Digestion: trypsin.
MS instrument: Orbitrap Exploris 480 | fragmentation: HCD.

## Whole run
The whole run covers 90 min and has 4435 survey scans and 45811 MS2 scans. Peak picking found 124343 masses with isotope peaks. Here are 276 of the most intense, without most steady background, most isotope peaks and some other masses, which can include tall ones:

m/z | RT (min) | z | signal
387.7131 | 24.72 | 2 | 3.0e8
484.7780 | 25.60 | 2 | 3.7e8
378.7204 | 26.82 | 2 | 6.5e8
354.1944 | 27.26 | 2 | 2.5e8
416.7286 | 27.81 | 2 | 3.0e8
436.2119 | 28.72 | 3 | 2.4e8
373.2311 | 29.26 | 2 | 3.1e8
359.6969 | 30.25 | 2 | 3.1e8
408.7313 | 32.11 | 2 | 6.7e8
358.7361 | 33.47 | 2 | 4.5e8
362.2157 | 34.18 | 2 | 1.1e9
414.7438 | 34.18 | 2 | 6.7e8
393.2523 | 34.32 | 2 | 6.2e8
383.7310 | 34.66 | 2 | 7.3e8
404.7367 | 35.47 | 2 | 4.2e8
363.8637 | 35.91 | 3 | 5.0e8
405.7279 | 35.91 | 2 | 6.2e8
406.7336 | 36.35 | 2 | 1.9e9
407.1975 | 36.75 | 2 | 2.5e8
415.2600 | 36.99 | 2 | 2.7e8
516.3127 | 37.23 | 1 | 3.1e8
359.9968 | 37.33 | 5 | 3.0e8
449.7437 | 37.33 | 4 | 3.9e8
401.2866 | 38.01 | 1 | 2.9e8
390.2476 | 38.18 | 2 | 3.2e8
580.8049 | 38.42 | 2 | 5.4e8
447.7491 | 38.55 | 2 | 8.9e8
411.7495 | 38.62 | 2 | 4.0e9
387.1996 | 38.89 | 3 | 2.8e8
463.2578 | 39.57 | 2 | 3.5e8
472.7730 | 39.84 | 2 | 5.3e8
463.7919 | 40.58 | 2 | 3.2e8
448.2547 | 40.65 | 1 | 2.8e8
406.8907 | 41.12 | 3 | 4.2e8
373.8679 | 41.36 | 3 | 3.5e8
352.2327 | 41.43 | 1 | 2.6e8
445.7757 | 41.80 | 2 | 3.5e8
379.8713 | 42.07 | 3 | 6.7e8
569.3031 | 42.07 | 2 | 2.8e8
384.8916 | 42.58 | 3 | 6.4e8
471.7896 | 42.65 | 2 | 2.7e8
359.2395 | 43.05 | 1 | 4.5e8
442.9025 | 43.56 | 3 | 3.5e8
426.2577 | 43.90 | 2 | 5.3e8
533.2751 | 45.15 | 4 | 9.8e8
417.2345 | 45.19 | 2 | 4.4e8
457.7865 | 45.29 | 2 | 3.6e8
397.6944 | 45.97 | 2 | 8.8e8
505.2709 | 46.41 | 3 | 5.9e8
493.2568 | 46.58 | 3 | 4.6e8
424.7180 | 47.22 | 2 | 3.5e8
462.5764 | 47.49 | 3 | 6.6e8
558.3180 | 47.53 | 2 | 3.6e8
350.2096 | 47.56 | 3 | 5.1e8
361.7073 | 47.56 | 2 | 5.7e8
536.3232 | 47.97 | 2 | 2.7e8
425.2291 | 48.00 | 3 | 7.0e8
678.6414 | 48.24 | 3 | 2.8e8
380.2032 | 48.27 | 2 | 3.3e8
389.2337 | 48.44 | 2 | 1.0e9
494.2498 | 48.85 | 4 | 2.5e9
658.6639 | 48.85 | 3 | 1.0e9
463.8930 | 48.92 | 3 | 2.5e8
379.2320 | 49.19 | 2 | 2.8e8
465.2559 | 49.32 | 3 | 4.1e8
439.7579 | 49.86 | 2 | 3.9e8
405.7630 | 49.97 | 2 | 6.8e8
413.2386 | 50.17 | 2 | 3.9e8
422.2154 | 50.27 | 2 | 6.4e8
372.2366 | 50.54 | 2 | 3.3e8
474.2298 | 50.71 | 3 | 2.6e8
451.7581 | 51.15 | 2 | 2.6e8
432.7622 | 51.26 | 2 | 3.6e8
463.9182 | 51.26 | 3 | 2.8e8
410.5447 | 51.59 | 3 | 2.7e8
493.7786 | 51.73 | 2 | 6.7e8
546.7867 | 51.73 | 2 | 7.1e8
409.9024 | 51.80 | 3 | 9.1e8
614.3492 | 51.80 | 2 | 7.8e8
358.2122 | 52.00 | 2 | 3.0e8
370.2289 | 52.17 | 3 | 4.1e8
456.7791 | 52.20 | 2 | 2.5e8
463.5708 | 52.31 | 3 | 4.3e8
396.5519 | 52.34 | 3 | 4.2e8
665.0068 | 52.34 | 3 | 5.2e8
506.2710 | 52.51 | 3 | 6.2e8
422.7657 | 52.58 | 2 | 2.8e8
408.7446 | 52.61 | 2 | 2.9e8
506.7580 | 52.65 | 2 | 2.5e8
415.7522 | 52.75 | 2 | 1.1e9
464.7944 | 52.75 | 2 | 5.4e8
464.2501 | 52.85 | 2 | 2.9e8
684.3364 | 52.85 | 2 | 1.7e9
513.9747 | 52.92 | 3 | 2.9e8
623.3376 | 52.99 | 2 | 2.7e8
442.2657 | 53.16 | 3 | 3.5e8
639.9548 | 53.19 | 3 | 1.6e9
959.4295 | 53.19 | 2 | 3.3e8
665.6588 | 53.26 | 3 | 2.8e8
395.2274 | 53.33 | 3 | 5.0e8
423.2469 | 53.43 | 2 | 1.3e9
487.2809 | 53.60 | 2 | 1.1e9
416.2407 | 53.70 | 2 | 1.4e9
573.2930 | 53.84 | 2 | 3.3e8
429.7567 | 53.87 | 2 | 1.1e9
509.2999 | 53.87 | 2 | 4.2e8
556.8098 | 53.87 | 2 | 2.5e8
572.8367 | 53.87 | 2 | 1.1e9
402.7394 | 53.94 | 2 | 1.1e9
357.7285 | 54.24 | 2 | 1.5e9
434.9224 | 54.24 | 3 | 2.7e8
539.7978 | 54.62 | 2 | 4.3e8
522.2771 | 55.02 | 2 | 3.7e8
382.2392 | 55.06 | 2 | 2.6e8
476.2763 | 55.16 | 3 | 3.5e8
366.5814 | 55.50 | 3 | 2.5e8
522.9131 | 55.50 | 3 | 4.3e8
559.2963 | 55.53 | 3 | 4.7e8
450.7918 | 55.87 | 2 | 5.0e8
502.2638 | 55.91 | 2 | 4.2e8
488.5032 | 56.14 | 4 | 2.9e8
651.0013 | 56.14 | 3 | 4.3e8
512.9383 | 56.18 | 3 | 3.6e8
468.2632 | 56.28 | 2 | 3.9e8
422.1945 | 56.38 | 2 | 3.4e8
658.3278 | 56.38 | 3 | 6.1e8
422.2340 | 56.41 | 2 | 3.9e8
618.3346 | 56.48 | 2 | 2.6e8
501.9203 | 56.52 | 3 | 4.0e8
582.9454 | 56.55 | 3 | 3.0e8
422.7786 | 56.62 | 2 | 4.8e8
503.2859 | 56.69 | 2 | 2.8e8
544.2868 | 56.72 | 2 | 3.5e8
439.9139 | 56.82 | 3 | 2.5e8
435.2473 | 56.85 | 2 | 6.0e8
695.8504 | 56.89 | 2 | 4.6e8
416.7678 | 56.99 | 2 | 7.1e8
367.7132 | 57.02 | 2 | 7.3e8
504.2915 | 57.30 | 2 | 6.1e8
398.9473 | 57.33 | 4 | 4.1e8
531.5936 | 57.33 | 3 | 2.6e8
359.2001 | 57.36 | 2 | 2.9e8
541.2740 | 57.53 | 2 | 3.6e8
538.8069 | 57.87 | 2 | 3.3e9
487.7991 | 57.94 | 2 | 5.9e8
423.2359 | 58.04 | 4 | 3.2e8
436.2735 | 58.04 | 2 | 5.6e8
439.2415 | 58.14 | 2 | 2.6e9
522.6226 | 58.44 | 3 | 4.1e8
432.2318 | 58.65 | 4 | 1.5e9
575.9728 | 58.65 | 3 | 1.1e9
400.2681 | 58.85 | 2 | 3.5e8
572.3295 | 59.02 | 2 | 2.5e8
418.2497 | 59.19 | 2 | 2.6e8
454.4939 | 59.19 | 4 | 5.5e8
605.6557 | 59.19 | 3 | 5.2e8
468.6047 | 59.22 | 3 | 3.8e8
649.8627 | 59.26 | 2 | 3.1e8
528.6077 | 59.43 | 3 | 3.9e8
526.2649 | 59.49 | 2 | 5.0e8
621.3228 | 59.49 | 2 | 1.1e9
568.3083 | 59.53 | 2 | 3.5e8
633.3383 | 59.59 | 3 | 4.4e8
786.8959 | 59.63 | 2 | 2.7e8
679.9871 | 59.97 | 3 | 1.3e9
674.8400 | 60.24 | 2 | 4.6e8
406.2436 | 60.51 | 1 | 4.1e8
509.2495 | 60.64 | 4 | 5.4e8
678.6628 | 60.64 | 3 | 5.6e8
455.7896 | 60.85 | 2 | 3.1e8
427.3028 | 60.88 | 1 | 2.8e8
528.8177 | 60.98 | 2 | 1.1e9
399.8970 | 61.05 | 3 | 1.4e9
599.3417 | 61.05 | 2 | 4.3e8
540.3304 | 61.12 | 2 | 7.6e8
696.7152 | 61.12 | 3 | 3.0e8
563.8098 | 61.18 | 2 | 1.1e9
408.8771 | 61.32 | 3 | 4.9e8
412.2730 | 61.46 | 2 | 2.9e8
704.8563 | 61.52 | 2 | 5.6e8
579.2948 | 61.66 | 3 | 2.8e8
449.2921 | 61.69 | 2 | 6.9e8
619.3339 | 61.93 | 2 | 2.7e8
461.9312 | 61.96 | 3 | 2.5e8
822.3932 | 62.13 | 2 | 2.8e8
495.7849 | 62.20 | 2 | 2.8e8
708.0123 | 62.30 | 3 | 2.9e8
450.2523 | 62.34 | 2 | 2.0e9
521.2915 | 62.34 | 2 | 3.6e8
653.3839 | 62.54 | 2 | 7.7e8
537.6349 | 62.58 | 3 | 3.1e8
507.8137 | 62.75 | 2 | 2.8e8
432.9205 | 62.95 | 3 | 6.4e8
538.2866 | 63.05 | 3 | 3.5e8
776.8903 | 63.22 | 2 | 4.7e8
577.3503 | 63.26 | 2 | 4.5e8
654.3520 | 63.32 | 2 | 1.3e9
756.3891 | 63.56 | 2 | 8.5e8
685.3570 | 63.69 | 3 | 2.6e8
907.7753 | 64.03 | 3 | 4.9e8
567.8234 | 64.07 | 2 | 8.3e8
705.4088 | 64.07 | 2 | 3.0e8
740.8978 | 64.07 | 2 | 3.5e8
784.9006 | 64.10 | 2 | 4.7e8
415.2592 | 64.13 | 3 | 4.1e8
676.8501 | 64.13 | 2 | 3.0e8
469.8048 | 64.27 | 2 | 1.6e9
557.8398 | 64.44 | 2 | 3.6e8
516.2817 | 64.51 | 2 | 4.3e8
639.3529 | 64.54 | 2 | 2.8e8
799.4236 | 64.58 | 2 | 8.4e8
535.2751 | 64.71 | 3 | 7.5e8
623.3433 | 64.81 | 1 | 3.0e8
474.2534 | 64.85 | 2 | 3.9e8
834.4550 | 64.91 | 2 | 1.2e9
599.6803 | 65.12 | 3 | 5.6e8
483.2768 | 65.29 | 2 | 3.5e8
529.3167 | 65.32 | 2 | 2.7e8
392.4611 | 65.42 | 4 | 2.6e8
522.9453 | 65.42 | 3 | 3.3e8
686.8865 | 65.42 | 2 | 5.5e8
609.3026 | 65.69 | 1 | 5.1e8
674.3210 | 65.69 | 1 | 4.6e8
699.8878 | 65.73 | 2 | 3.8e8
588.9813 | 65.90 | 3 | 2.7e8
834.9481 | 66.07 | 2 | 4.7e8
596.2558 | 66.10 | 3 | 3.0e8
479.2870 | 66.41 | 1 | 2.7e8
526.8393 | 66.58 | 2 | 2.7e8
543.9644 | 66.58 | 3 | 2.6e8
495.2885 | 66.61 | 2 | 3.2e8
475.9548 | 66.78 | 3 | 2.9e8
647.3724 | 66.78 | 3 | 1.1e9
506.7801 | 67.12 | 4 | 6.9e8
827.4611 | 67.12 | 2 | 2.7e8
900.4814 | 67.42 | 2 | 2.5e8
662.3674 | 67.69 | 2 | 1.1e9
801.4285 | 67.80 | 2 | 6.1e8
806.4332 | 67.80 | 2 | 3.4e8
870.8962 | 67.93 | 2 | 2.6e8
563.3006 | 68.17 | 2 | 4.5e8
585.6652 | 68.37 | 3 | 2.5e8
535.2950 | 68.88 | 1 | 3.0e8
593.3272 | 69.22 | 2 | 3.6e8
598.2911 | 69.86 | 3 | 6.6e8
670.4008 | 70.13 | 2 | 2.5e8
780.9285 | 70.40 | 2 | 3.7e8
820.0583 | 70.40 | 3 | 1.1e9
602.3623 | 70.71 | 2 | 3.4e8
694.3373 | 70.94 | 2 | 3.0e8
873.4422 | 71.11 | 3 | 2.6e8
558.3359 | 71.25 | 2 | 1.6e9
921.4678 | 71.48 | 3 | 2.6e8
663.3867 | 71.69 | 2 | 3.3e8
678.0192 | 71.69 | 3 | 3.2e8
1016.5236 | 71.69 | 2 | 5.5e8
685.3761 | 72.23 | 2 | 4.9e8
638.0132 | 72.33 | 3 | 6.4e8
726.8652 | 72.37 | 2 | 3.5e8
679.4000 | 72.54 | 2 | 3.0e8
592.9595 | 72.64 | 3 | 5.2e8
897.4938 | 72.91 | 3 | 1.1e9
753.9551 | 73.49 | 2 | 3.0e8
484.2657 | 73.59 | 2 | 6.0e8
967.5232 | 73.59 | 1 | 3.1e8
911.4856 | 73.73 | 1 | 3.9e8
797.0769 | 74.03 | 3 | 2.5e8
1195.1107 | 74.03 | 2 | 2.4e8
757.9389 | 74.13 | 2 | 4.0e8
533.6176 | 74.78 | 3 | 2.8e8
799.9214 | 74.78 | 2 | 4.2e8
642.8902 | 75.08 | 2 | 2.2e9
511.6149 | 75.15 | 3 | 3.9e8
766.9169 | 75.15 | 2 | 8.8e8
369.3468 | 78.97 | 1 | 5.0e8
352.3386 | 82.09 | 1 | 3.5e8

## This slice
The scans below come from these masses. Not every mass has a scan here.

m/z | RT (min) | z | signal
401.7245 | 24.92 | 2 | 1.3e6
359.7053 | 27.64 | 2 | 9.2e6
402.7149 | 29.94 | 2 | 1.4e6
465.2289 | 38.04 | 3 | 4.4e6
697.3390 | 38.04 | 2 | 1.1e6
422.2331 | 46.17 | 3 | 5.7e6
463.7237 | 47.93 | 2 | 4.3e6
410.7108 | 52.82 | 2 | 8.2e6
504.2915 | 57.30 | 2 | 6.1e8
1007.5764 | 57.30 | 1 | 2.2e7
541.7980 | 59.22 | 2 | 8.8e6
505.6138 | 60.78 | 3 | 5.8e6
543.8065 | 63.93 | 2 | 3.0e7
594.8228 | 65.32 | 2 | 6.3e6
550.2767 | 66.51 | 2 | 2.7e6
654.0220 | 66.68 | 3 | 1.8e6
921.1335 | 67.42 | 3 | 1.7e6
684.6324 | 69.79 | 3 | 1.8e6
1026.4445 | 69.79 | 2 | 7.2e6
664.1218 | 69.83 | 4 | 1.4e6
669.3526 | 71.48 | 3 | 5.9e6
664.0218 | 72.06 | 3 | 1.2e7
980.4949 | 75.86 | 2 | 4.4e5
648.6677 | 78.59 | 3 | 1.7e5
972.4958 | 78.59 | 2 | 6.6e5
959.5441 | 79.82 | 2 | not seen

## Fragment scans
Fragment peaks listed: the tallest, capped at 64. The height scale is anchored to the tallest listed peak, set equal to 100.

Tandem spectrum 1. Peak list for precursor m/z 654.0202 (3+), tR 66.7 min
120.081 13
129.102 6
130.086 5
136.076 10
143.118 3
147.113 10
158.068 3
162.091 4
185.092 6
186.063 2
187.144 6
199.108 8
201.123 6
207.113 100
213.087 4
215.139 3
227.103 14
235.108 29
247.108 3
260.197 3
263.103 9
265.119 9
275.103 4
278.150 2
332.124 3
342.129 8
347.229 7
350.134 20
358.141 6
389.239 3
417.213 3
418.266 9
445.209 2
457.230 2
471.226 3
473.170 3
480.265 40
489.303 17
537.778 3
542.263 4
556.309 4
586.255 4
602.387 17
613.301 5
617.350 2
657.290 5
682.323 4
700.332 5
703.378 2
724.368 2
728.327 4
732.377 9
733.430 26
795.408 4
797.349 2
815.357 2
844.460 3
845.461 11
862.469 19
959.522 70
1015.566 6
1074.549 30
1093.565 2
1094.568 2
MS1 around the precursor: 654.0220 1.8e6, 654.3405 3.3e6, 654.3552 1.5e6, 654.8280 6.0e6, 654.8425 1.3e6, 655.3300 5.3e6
Fragment annotation:
a2	201.12
y7	795.41
y10	1094.57
Peptide candidates:
#1 DLPNTVILEVAHTEPGVR (weak)

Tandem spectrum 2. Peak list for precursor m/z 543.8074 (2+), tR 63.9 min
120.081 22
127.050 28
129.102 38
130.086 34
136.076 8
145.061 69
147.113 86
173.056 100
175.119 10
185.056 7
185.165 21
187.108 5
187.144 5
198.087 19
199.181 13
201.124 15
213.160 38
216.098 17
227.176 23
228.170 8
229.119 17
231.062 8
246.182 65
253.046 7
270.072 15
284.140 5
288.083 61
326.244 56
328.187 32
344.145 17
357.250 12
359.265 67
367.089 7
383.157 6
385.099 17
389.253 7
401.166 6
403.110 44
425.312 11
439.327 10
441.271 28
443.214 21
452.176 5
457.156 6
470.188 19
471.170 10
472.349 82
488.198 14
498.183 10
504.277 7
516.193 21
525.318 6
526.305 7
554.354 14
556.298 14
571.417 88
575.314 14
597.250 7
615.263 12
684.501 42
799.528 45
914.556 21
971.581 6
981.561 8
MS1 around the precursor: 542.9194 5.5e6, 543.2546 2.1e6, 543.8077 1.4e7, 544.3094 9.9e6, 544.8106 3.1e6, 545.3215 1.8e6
Fragment annotation:
y1-H2O	129.10
y1-NH3	130.09
a2	145.06
y1	147.11
b2	173.06
int(LV-CO)	185.17
int(IL-CO)	199.18
int(DL-CO)	201.12
int(LV)	213.16
int(IL)	227.18
y2-H2O	228.17
int(DL)	229.12
int(DD)	231.06
y2	246.18
b3-H2O	270.07
b3	288.08
int(LVI)	326.24
int(DLV)	328.19
int(DDL)	344.15
y3	359.27
b4-H2O	385.10
int(GDDL)	401.17
b4	403.11
int(VILV)	425.31
int(LVIL)	439.33
int(DLVI)	441.27
int(DDLV)	443.21
y4	472.35
a5	488.20
b5-H2O	498.18
b5	516.19
y5	571.42
b6-H2O	597.25
b6	615.26
y6	684.50
y7	799.53
y8	914.56
y9	971.58
Peptide candidates:
#1 DGDDLVILVK (very strong)

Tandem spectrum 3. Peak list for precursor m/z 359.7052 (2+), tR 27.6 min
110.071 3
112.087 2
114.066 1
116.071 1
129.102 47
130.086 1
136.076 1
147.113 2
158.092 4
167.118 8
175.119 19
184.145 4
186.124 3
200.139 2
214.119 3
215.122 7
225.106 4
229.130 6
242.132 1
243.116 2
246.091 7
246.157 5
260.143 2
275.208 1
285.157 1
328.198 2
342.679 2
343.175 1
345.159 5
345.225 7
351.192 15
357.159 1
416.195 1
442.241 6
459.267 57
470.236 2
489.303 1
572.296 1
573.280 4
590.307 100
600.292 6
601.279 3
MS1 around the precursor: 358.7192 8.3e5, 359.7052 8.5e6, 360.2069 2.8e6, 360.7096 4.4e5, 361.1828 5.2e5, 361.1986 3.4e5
Fragment annotation: no ion series assigned
Peptide candidates: not identified

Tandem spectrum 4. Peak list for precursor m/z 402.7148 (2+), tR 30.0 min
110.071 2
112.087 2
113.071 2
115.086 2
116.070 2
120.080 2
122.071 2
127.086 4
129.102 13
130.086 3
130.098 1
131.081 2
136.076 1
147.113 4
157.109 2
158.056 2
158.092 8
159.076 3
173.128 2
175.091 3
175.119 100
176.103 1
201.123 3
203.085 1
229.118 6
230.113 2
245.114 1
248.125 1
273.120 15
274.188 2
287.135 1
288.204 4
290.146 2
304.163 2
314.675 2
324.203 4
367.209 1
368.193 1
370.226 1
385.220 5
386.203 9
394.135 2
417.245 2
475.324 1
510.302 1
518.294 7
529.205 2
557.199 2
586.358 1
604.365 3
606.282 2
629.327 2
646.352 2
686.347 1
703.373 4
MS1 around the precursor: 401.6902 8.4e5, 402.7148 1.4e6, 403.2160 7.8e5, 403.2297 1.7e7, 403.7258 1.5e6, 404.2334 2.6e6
Fragment annotation:
Imm-R-NH3	112.09
a2	131.08
y1-H2O	157.11
y1-NH3	158.09
b2	159.08
y1	175.12
int(QT)	230.11
b3	287.14
y2	304.16
y5-H2O++	314.68
y3	417.25
y4	518.29
y5-NH3	629.33
y5	646.35
y6-NH3	686.35
y6	703.37
Peptide candidates:
#1 TGQTIER (very strong)

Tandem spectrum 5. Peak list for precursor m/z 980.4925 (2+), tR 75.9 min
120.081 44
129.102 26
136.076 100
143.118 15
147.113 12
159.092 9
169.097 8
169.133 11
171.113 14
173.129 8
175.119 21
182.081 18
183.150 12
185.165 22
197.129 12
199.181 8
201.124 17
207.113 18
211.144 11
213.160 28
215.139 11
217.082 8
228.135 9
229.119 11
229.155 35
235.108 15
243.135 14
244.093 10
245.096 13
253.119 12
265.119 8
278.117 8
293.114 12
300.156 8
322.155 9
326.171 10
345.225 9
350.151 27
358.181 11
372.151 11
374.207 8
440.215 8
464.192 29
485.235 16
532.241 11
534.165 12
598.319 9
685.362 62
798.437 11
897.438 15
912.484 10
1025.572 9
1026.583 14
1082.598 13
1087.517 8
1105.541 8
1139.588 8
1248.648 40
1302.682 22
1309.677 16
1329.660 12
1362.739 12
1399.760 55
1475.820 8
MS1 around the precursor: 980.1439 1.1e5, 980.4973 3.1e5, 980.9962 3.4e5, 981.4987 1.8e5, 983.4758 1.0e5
Fragment annotation:
Imm-Y	136.08
y1	182.08
a2	185.17
b2	213.16
int(IGG)	228.14
y2-H2O	235.11
y2	253.12
int(GYG)	278.12
int(GIE)	300.16
int(IDP)	326.17
int(PM[Oxidation]I)	358.18
b6	685.36
b7	798.44
b9	912.48
b10	1025.57
b11	1082.60
y10-H2O	1087.52
b13	1302.68
Peptide candidates:
#1 IVIDPM[Oxidation]IGGLGYGIEYAY (very strong)

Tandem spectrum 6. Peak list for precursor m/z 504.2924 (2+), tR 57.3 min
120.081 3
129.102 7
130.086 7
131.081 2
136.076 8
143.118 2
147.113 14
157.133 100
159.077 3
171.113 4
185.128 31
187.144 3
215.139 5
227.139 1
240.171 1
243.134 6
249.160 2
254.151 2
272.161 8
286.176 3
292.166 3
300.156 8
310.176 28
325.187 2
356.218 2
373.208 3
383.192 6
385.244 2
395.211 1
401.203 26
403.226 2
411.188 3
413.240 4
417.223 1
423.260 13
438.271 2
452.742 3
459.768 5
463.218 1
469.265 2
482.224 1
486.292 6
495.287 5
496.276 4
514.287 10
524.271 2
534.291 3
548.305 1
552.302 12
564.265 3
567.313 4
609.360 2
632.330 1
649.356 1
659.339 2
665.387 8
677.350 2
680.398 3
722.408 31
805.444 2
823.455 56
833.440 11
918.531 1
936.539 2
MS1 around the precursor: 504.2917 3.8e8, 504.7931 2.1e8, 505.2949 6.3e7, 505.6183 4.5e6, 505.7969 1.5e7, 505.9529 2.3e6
Fragment annotation:
y1-H2O	129.10
y1-NH3	130.09
int(TG-CO)	131.08
Imm-Y	136.08
int(GL-CO)	143.12
y1	147.11
a2	157.13
int(TG)	159.08
int(GL)	171.11
b2	185.13
int(LT-CO)	187.14
int(LT)	215.14
int(LE)	243.13
int(LTG-H2O)	254.15
int(LTG)	272.16
b3	286.18
y2-H2O	292.17
int(GLE)	300.16
y2	310.18
b4-H2O	325.19
int(LEI)	356.22
int(LTGL)	385.24
int(TGLE)	401.20
y7-H2O++	403.23
int(GLEI)	413.24
y3	423.26
b5-H2O	438.27
y8-H2O++	459.77
precursor-H2O++	495.29
y4-H2O	534.29
y4	552.30
b6-H2O	567.31
y5	665.39
b7-H2O	680.40
y6	722.41
y7-H2O	805.44
y7	823.46
y8-H2O	918.53
y8	936.54
Peptide candidates:
#1 ALTGLEIYK (very strong)

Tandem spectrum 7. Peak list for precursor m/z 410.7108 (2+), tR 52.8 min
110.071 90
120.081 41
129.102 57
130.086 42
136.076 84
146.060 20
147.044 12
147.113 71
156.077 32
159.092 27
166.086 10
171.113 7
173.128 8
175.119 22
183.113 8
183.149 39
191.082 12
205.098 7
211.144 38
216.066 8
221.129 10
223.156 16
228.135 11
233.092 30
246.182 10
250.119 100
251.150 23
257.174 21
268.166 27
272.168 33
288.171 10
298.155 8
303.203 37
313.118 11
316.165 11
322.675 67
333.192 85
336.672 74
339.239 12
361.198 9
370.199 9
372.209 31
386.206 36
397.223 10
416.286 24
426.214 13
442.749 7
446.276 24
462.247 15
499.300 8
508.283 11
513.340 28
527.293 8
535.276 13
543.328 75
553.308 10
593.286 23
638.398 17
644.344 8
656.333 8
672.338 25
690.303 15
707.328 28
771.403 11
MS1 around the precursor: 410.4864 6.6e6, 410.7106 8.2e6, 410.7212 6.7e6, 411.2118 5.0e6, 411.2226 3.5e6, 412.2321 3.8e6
Fragment annotation: no ion series assigned
Peptide candidates: no reliable match

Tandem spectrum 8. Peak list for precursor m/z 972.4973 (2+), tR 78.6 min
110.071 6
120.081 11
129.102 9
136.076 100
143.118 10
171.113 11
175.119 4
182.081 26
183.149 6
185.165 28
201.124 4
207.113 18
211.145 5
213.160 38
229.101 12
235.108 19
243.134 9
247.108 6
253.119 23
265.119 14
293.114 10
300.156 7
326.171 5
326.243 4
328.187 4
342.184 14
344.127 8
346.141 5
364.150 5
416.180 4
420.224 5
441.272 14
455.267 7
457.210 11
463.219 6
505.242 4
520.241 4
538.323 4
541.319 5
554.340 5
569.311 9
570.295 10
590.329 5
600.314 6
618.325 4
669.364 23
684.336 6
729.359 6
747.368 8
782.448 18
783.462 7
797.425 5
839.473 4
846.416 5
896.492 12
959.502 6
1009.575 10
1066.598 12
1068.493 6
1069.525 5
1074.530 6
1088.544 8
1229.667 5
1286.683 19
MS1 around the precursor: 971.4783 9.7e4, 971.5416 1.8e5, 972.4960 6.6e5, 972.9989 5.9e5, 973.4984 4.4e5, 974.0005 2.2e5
Compared with scan 5, the neutral mass is about 15.99 Da lighter. The peaks in common include that scan's b2, y1 and y2. Shifted by that mass: scan 5's b6 to 669.36, b7 to 782.45, b9 to 896.49, b10 to 1009.58, b11 to 1066.60.
Fragment annotation:
Imm-Y	136.08
int(IG-CO)	143.12
int(IG)	171.11
y1	182.08
a2	185.17
b2	213.16
int(PM)	229.10
y2-H2O	235.11
int(IE)	243.13
y2	253.12
int(EY-CO)	265.12
int(EY)	293.11
int(GIE)	300.16
int(IDP)	326.17
b3	326.24
int(VID)	328.19
int(PMI)	342.18
int(DPM)	344.13
int(EYA-H2O)	346.14
int(EYA)	364.15
y3	416.18
b4	441.27
int(IDPM)	457.21
int(YGIE)	463.22
b5	538.32
int(PMIGGL)	569.31
b6	669.36
b7	782.45
b8	839.47
b9	896.49
b10	1009.58
b11	1066.60
b12	1229.67
b13	1286.68
Peptide candidates:
#1 IVIDPMIGGLGYGIEYAY (very strong)

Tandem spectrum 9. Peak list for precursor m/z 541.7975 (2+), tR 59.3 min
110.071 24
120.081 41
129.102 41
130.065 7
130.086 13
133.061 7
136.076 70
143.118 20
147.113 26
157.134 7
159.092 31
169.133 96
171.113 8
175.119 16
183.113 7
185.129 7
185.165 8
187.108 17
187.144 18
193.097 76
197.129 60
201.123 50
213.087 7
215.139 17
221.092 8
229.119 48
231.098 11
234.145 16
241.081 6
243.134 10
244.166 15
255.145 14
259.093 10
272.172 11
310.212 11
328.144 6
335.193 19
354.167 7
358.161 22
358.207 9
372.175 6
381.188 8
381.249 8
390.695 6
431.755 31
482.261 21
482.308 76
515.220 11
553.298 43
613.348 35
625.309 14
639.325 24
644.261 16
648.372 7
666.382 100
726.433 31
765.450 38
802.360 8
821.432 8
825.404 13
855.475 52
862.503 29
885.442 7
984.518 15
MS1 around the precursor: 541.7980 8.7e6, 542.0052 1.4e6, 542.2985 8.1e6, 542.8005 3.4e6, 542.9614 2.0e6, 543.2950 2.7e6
Fragment annotation:
Imm-F	120.08
y1-H2O	129.10
y1-NH3	130.09
Imm-Y	136.08
y1	147.11
a2	193.10
b2	221.09
y2	234.15
int(PVI)	310.21
y3	335.19
int(PVIA)	381.25
y8++	431.76
y4	482.26
y5	553.30
y6-H2O	648.37
y6	666.38
y7	765.45
y8	862.50
Peptide candidates:
#1 GYPVIAFTSK (very strong)

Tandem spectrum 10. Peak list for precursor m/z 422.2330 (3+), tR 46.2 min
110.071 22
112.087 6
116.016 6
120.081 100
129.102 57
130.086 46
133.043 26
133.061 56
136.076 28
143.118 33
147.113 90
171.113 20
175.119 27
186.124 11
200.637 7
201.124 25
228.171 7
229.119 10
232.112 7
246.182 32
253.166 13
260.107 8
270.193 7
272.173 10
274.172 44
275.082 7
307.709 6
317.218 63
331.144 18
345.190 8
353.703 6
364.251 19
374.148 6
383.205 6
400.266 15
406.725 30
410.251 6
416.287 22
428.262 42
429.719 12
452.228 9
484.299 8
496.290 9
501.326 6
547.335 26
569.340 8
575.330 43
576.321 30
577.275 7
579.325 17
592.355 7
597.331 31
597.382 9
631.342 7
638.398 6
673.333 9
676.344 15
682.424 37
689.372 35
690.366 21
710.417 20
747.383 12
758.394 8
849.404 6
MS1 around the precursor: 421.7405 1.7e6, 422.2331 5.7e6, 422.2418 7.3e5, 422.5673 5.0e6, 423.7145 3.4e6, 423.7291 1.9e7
Fragment annotation:
Imm-R-NH3	112.09
Imm-F	120.08
y1-H2O	129.10
y1-NH3	130.09
Imm-C(cam)	133.04
int(VA-CO)	143.12
y1	147.11
int(VA)	171.11
y2-H2O	228.17
int(C[Carbamidomethyl]V-CO)	232.11
y2	246.18
b2-NH3	253.17
int(C[Carbamidomethyl]V)	260.11
b2	270.19
int(NC[Carbamidomethyl])	275.08
y3	317.22
int(C[Carbamidomethyl]VA)	331.14
b6++	345.19
int(NC[Carbamidomethyl]V)	374.15
a4	400.27
b4-H2O	410.25
y4	416.29
b4	428.26
a5	547.34
b5	575.33
y5	576.32
y6-NH3	673.33
b6	689.37
y6	690.37
b7	849.40
Peptide candidates:
#1 LRGTFNC[Carbamidomethyl]VAVK (very strong)

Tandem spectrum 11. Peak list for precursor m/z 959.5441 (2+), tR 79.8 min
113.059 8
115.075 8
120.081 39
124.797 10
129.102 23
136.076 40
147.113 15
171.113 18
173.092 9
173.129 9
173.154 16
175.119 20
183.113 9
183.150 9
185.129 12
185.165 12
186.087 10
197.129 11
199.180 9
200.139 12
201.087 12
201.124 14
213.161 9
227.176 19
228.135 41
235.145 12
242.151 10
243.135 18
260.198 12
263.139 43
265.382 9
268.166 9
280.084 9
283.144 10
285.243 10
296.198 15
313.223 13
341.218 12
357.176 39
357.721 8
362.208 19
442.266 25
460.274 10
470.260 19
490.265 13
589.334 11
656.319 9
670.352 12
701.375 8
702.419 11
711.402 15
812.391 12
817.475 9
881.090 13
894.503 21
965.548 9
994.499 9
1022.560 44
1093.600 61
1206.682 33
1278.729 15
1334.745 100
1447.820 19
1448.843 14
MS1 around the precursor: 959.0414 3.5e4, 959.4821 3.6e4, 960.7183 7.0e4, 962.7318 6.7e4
Fragment annotation:
Imm-Y	136.08
b2	171.11
int(TA)	173.09
y1	175.12
int(AL)	185.13
int(IL-CO)	199.18
a3	200.14
int(IL)	227.18
b3	228.14
int(IGA)	242.15
int(LE)	243.14
a4	313.22
b4	341.22
int(GGLE)	357.18
a5	442.27
b5	470.26
b8	711.40
y8	894.50
y9	965.55
y10	1022.56
y11	1093.60
y12	1206.68
y14	1334.75
y15	1447.82
Peptide candidates:
#1 IGGLEIGALAGAILTAAYSR isolated at M+1 (very strong)

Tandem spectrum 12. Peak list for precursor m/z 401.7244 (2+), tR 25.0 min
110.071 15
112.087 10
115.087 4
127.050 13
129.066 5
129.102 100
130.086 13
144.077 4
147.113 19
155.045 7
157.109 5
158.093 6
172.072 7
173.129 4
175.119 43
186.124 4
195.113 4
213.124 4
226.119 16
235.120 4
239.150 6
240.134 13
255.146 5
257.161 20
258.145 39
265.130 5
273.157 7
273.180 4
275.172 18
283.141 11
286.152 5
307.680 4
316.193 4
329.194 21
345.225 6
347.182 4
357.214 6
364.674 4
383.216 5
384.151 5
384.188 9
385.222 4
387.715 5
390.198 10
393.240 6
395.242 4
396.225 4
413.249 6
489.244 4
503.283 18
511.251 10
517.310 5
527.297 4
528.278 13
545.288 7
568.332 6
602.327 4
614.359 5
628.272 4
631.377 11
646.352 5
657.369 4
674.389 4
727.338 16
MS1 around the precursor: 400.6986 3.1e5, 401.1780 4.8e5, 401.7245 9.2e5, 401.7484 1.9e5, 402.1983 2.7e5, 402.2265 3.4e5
Fragment annotation:
y1-H2O	129.10
y1-NH3	130.09
a2	144.08
y1	147.11
b2-NH3	155.05
b2	172.07
y2-H2O	257.16
y2-NH3	258.15
y2	275.17
b3-NH3	283.14
y5-NH3++	307.68
y5++	316.19
int(KLD)	357.21
y3	390.20
b4-H2O	395.24
b4-NH3	396.23
b4	413.25
y4	503.28
b5-NH3	511.25
b5	528.28
y5	631.38
Peptide candidates:
#1 GNKLDQK (very strong)

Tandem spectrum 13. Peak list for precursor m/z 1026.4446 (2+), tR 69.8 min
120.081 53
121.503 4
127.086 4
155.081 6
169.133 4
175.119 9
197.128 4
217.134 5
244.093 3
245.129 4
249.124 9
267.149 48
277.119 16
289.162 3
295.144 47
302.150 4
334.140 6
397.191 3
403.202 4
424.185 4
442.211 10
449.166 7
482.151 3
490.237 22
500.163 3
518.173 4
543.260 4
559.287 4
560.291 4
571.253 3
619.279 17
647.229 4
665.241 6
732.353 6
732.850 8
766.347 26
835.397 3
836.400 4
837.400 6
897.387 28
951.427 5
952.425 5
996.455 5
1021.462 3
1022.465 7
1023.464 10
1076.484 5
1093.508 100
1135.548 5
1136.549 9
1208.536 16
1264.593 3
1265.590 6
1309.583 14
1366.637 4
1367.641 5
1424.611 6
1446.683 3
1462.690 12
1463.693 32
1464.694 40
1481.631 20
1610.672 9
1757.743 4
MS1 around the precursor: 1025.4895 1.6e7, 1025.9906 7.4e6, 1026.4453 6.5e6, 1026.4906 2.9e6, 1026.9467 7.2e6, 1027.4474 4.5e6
Fragment annotation:
Imm-F	120.08
int(PV-CO)	169.13
y1	175.12
int(PV)	197.13
int(FE-CO)	249.12
a2	267.15
int(FE)	277.12
y2	289.16
b2	295.14
int(FEG)	334.14
y3	403.20
int(FFE)	424.19
b3	442.21
int(FEGD)	449.17
y4	490.24
a4	543.26
b4	571.25
y5	619.28
y6	766.35
y7	897.39
y8	996.46
y9-NH3	1076.48
y9	1093.51
y10	1208.54
y11	1309.58
y12	1424.61
y13	1481.63
y14	1610.67
y15	1757.74
Peptide candidates:
#1 FFFEGDTDPVMFESNNR (very strong)

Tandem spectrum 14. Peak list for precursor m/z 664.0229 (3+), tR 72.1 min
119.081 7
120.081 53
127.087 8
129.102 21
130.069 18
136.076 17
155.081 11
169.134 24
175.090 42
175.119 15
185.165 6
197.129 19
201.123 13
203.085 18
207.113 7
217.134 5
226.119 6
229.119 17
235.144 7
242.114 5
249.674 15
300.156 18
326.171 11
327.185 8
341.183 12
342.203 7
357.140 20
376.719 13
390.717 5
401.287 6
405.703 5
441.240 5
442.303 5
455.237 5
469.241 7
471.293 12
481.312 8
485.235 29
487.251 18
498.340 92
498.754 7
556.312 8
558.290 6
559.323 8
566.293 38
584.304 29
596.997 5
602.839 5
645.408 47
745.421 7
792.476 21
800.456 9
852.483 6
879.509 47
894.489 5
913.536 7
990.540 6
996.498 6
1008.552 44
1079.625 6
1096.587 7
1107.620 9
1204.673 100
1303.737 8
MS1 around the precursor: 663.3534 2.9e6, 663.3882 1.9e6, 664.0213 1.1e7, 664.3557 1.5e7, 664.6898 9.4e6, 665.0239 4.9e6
Fragment annotation:
Imm-F	120.08
int(PG-CO)	127.09
int(PG)	155.08
int(VP-CO)	169.13
a2	175.09
y1	175.12
int(VP)	197.13
b2	203.09
int(APG)	226.12
int(PGS)	242.11
y4++	249.67
int(PVE)	326.17
int(PGSD)	357.14
y3	401.29
y4-NH3	481.31
int(PGSDK)	485.24
y4	498.34
int(PGSDKV)	584.30
y10++	602.84
y5	645.41
y6	792.48
y7	879.51
y16++	894.49
y8-H2O	990.54
y8	1008.55
y9	1107.62
y10	1204.67
y11	1303.74
Peptide candidates:
#1 MAPGSDKVPVESFFPLLR (very strong)
Probably mixed in: DLALISELPNIK, 2+, precursor 663.39. Ions: b2 229.12, b3 300.16, y4 471.29, y7 800.46, y8 913.54

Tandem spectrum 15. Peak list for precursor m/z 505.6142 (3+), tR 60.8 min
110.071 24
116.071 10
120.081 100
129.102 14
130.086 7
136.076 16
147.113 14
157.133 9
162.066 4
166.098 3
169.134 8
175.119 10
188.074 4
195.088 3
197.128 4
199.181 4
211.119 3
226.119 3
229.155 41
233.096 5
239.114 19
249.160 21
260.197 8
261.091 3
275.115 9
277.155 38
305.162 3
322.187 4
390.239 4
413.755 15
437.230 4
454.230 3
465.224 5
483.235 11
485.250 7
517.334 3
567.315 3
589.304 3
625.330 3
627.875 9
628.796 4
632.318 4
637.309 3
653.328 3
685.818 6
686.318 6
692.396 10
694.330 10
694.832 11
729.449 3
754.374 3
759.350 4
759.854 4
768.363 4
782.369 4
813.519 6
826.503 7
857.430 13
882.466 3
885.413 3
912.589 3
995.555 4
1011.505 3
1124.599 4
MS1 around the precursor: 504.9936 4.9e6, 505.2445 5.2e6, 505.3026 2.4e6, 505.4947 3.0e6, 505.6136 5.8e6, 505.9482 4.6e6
Fragment annotation:
y1-H2O	129.10
y1-NH3	130.09
y1	147.11
a2	233.10
y2	260.20
b2	261.09
b5-H2O++	305.16
y5	517.33
y11++	627.88
y12++	692.40
b7	885.41
Peptide candidates:
#1 MELRPEEIGSIIK (strong)

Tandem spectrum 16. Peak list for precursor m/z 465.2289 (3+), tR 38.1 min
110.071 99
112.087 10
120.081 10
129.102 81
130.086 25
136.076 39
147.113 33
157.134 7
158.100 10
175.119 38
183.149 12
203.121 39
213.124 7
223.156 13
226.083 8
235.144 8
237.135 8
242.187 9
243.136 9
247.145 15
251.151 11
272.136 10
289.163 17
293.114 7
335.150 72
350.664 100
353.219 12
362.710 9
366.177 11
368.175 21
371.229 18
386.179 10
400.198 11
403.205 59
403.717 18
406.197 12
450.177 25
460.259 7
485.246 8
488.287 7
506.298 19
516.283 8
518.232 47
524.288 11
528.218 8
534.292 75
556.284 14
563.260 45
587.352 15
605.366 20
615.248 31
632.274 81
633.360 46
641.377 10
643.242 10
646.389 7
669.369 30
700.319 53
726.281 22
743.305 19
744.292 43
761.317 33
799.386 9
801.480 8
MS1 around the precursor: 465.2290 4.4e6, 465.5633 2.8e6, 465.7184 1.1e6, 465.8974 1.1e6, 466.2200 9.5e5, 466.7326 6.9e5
Fragment annotation:
Imm-R-NH3	112.09
Imm-Y	136.08
y1	175.12
b2	242.19
y2-NH3	272.14
y2	289.16
b3-H2O	353.22
b3	371.23
y3-NH3	386.18
y3	403.21
int(LEY)	406.20
a4	506.30
b4-H2O	516.28
y4	518.23
b4	534.29
a5	605.37
y5-NH3	615.25
y5	632.27
b5	633.36
y6-H2O	743.31
y6-NH3	744.29
y6	761.32
Peptide candidates:
#1 KLEYVENDNNR (very strong)

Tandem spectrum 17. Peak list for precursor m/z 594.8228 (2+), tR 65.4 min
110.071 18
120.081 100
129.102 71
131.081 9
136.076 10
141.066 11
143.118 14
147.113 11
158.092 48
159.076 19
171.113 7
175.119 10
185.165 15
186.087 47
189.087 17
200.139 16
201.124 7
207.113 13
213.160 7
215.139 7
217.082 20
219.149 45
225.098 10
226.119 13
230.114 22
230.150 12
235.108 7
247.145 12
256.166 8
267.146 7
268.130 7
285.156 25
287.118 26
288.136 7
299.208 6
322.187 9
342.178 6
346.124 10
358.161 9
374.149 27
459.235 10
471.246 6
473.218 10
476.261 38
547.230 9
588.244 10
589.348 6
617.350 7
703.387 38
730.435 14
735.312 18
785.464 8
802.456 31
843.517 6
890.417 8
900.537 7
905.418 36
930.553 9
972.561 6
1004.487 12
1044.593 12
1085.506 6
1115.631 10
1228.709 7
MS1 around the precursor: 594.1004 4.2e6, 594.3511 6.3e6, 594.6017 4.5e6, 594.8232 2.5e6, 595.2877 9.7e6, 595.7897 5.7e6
Fragment annotation:
y1-H2O	129.10
y1	147.11
a2	189.09
b2	217.08
b3	346.12
y5	617.35
y6	730.44
y7	843.52
y8	972.56
Peptide candidates:
#1 SEEIIEDLIK (moderate)

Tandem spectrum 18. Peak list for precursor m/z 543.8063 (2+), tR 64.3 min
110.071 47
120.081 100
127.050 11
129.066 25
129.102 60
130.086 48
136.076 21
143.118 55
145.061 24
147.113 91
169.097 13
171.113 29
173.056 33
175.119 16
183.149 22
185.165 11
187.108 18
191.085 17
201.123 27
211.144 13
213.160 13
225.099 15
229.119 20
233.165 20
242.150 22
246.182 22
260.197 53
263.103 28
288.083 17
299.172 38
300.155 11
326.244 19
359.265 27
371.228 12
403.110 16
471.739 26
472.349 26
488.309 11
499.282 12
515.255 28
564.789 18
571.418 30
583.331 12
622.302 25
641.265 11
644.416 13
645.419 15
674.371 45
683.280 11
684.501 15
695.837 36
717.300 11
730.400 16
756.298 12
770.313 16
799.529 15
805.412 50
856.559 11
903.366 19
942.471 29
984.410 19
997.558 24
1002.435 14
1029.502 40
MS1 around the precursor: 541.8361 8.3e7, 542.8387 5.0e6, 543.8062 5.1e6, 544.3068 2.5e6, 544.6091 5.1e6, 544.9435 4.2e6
Same precursor as scan 2 and at about the same time. The peaks in common include scan 2's b4, y1, y2, y3, y4, y5, y6 and y7.
Fragment annotation:
y1-H2O	129.10
y1-NH3	130.09
a2	145.06
y1	147.11
b2	173.06
y2	246.18
b3	288.08
int(LVI)	326.24
y3	359.27
b4	403.11
y4	472.35
y5	571.42
y6	684.50
y7	799.53
Peptide candidates:
#1 DGDDLVILVK (very strong)
Probably mixed in: AGLFDVSHMGEVELK, 3+, precursor 544.61. Ions: b2 129.07, b3 242.15, y2 260.20, y4 488.31, y6 674.37, y7 805.41, y8 942.47, y9 1029.50

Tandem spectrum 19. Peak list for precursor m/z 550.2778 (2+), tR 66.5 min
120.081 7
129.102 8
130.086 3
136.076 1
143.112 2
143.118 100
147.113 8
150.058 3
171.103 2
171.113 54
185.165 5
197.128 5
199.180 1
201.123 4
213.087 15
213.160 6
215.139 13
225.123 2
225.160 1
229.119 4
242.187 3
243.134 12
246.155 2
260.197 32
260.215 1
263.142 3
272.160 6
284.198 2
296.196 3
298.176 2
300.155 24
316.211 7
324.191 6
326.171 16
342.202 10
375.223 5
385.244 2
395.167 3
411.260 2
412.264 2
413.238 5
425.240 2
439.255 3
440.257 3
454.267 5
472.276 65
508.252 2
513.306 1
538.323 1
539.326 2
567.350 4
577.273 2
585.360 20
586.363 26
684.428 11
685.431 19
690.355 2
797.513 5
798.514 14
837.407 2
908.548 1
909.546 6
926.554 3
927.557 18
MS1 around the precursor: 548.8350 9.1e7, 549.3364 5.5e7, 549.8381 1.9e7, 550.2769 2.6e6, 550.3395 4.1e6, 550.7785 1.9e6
Fragment annotation:
y1	150.06
y2	263.14
b4	395.17
b5	508.25
b6-H2O	577.27
b7-H2O	690.36
b8	837.41
Peptide candidates:
#1 DHAAISLELM (weak)

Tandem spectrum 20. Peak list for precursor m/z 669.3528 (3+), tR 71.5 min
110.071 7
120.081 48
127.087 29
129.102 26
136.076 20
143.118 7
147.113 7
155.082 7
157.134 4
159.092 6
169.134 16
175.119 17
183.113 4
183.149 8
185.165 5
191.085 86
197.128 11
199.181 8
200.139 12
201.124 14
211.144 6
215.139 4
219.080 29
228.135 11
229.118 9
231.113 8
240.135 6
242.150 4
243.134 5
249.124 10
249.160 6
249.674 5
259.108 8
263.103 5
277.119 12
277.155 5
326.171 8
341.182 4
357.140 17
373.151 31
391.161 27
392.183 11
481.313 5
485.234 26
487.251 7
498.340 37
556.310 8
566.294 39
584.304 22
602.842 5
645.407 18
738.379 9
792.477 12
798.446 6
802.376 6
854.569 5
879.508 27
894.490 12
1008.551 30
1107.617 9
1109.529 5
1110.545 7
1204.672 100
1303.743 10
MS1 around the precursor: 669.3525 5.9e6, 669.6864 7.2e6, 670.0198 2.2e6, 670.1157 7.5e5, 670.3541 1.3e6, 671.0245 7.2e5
Relative to scan 14, the neutral mass is about 15.99 Da heavier. Recurring here: that scan's y6, y7, y8, y9, y10, y10++, y11 and y16++. Moved by the same mass: that scan's b2 to 219.08.
Fragment annotation:
Imm-F	120.08
b2-CH4SO	155.08
int(VP-CO)	169.13
y1	175.12
int(PL-CO)	183.15
a2	191.09
int(VP)	197.13
int(VE-CO)	201.12
int(PL)	211.14
b2	219.08
int(VE)	229.12
y4++	249.67
int(PVE)	326.17
int(PGSD)	357.14
b4	373.15
y4-NH3	481.31
int(PGSDK)	485.23
y4	498.34
int(PGSDKV)	584.30
y10++	602.84
y5	645.41
b8-CH4SO	738.38
y6	792.48
b8	802.38
y7	879.51
y16++	894.49
y8	1008.55
y9	1107.62
b11-H2O	1109.53
y10	1204.67
y11	1303.74
Peptide candidates:
#1 M[Oxidation]APGSDKVPVESFFPLLR (very strong)

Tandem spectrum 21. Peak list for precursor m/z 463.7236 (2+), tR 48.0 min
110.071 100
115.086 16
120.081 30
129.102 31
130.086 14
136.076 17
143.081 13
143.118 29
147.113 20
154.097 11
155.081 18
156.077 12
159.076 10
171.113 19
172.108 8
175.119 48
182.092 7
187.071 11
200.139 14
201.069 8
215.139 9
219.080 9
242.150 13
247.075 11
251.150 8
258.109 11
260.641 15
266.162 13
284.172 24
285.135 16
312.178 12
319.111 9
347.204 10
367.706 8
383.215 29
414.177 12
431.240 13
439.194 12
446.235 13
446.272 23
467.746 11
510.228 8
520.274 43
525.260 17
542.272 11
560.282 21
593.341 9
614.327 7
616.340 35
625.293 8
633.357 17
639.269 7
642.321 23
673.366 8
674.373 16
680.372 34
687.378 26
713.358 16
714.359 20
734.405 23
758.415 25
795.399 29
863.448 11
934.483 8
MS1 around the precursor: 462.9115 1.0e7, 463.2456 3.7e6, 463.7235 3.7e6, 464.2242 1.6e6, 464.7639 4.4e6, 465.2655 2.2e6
Fragment annotation:
Imm-F	120.08
y1	175.12
a2	219.08
b2	247.08
y3	347.20
y4	446.27
y5	593.34
y6	680.37
y7	795.40
Peptide candidates:
#1 MDSFVTAR (very strong)
Probably mixed in: NLREEALEFHK, 3+, precursor 462.58. Ions: y1 147.11, y2 284.17, y3 431.24, y4 560.28, b5 642.32, y5 673.37, b6 713.36

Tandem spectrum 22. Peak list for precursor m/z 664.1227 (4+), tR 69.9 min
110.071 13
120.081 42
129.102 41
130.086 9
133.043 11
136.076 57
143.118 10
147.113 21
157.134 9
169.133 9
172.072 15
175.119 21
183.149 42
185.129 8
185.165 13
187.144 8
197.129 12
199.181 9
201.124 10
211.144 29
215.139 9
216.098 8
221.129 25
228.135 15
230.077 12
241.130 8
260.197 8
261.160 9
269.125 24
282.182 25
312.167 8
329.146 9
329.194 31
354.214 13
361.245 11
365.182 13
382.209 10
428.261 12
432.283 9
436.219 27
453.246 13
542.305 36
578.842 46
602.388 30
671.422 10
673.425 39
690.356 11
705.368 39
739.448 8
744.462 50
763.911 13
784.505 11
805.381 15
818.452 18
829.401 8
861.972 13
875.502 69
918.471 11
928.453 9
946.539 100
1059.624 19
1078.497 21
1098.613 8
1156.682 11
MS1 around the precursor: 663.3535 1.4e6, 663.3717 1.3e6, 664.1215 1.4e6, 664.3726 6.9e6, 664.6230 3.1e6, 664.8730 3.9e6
Fragment annotation:
Imm-H	110.07
Imm-F	120.08
Imm-Y	136.08
y1	175.12
y3-NH3	312.17
y3	329.19
y4	428.26
y5	542.31
y6	705.37
b15++	763.91
y7	818.45
b8	829.40
b17++	861.97
Peptide candidates:
#1 GMIAHFTAVANATKLPVILYNVPGR (strong)

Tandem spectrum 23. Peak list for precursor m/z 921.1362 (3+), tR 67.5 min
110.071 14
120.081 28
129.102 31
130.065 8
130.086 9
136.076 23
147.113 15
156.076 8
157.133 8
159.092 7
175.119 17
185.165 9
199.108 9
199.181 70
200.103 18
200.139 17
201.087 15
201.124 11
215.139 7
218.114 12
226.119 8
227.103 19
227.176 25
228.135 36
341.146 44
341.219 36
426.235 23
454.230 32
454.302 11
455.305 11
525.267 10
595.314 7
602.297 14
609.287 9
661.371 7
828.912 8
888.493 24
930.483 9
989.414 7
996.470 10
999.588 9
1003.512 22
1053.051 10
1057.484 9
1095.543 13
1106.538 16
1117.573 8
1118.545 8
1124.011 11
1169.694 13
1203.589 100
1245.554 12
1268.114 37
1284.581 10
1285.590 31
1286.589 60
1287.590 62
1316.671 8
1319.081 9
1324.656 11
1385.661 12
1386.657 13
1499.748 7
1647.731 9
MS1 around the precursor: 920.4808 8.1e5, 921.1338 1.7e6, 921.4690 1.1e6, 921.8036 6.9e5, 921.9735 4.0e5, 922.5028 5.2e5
Fragment annotation:
Imm-F	120.08
y1-H2O	129.10
y1-NH3	130.09
y1	147.11
a2	199.18
b2	227.18
y7	888.49
y17++	1003.51
y18++	1053.05
y19++	1117.57
y22++	1268.11
y23++	1324.66
Peptide candidates:
#1 IIGDEEVFTGRPADLMEPQLQQFK (strong)

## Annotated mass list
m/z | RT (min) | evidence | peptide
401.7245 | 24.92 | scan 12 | GNKLDQK
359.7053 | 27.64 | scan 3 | unassigned
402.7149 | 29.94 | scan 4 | TGQTIER
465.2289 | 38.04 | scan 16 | KLEYVENDNNR
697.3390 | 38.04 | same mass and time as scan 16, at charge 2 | KLEYVENDNNR
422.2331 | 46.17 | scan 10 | LRGTFNC[Carbamidomethyl]VAVK
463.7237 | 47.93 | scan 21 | MDSFVTAR
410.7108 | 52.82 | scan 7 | unassigned
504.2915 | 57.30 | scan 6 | ALTGLEIYK
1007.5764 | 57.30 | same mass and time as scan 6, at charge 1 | ALTGLEIYK
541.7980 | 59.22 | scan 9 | GYPVIAFTSK
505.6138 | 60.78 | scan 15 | MELRPEEIGSIIK
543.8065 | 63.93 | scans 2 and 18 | DGDDLVILVK
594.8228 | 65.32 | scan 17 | SEEIIEDLIK (uncertain)
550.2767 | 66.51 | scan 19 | DHAAISLELM (uncertain)
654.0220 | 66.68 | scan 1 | DLPNTVILEVAHTEPGVR (only a guess)
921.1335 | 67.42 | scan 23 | IIGDEEVFTGRPADLMEPQLQQFK
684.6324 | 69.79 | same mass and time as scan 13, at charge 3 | FFFEGDTDPVMFESNNR
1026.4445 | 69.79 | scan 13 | FFFEGDTDPVMFESNNR
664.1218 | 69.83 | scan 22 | GMIAHFTAVANATKLPVILYNVPGR
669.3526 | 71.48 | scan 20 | M[Oxidation]APGSDKVPVESFFPLLR
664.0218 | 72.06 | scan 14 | MAPGSDKVPVESFFPLLR
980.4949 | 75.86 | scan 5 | IVIDPM[Oxidation]IGGLGYGIEYAY
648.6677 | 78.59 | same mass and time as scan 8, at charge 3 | IVIDPMIGGLGYGIEYAY
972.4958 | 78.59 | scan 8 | IVIDPMIGGLGYGIEYAY
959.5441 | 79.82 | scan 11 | IGGLEIGALAGAILTAAYSR isolated at M+1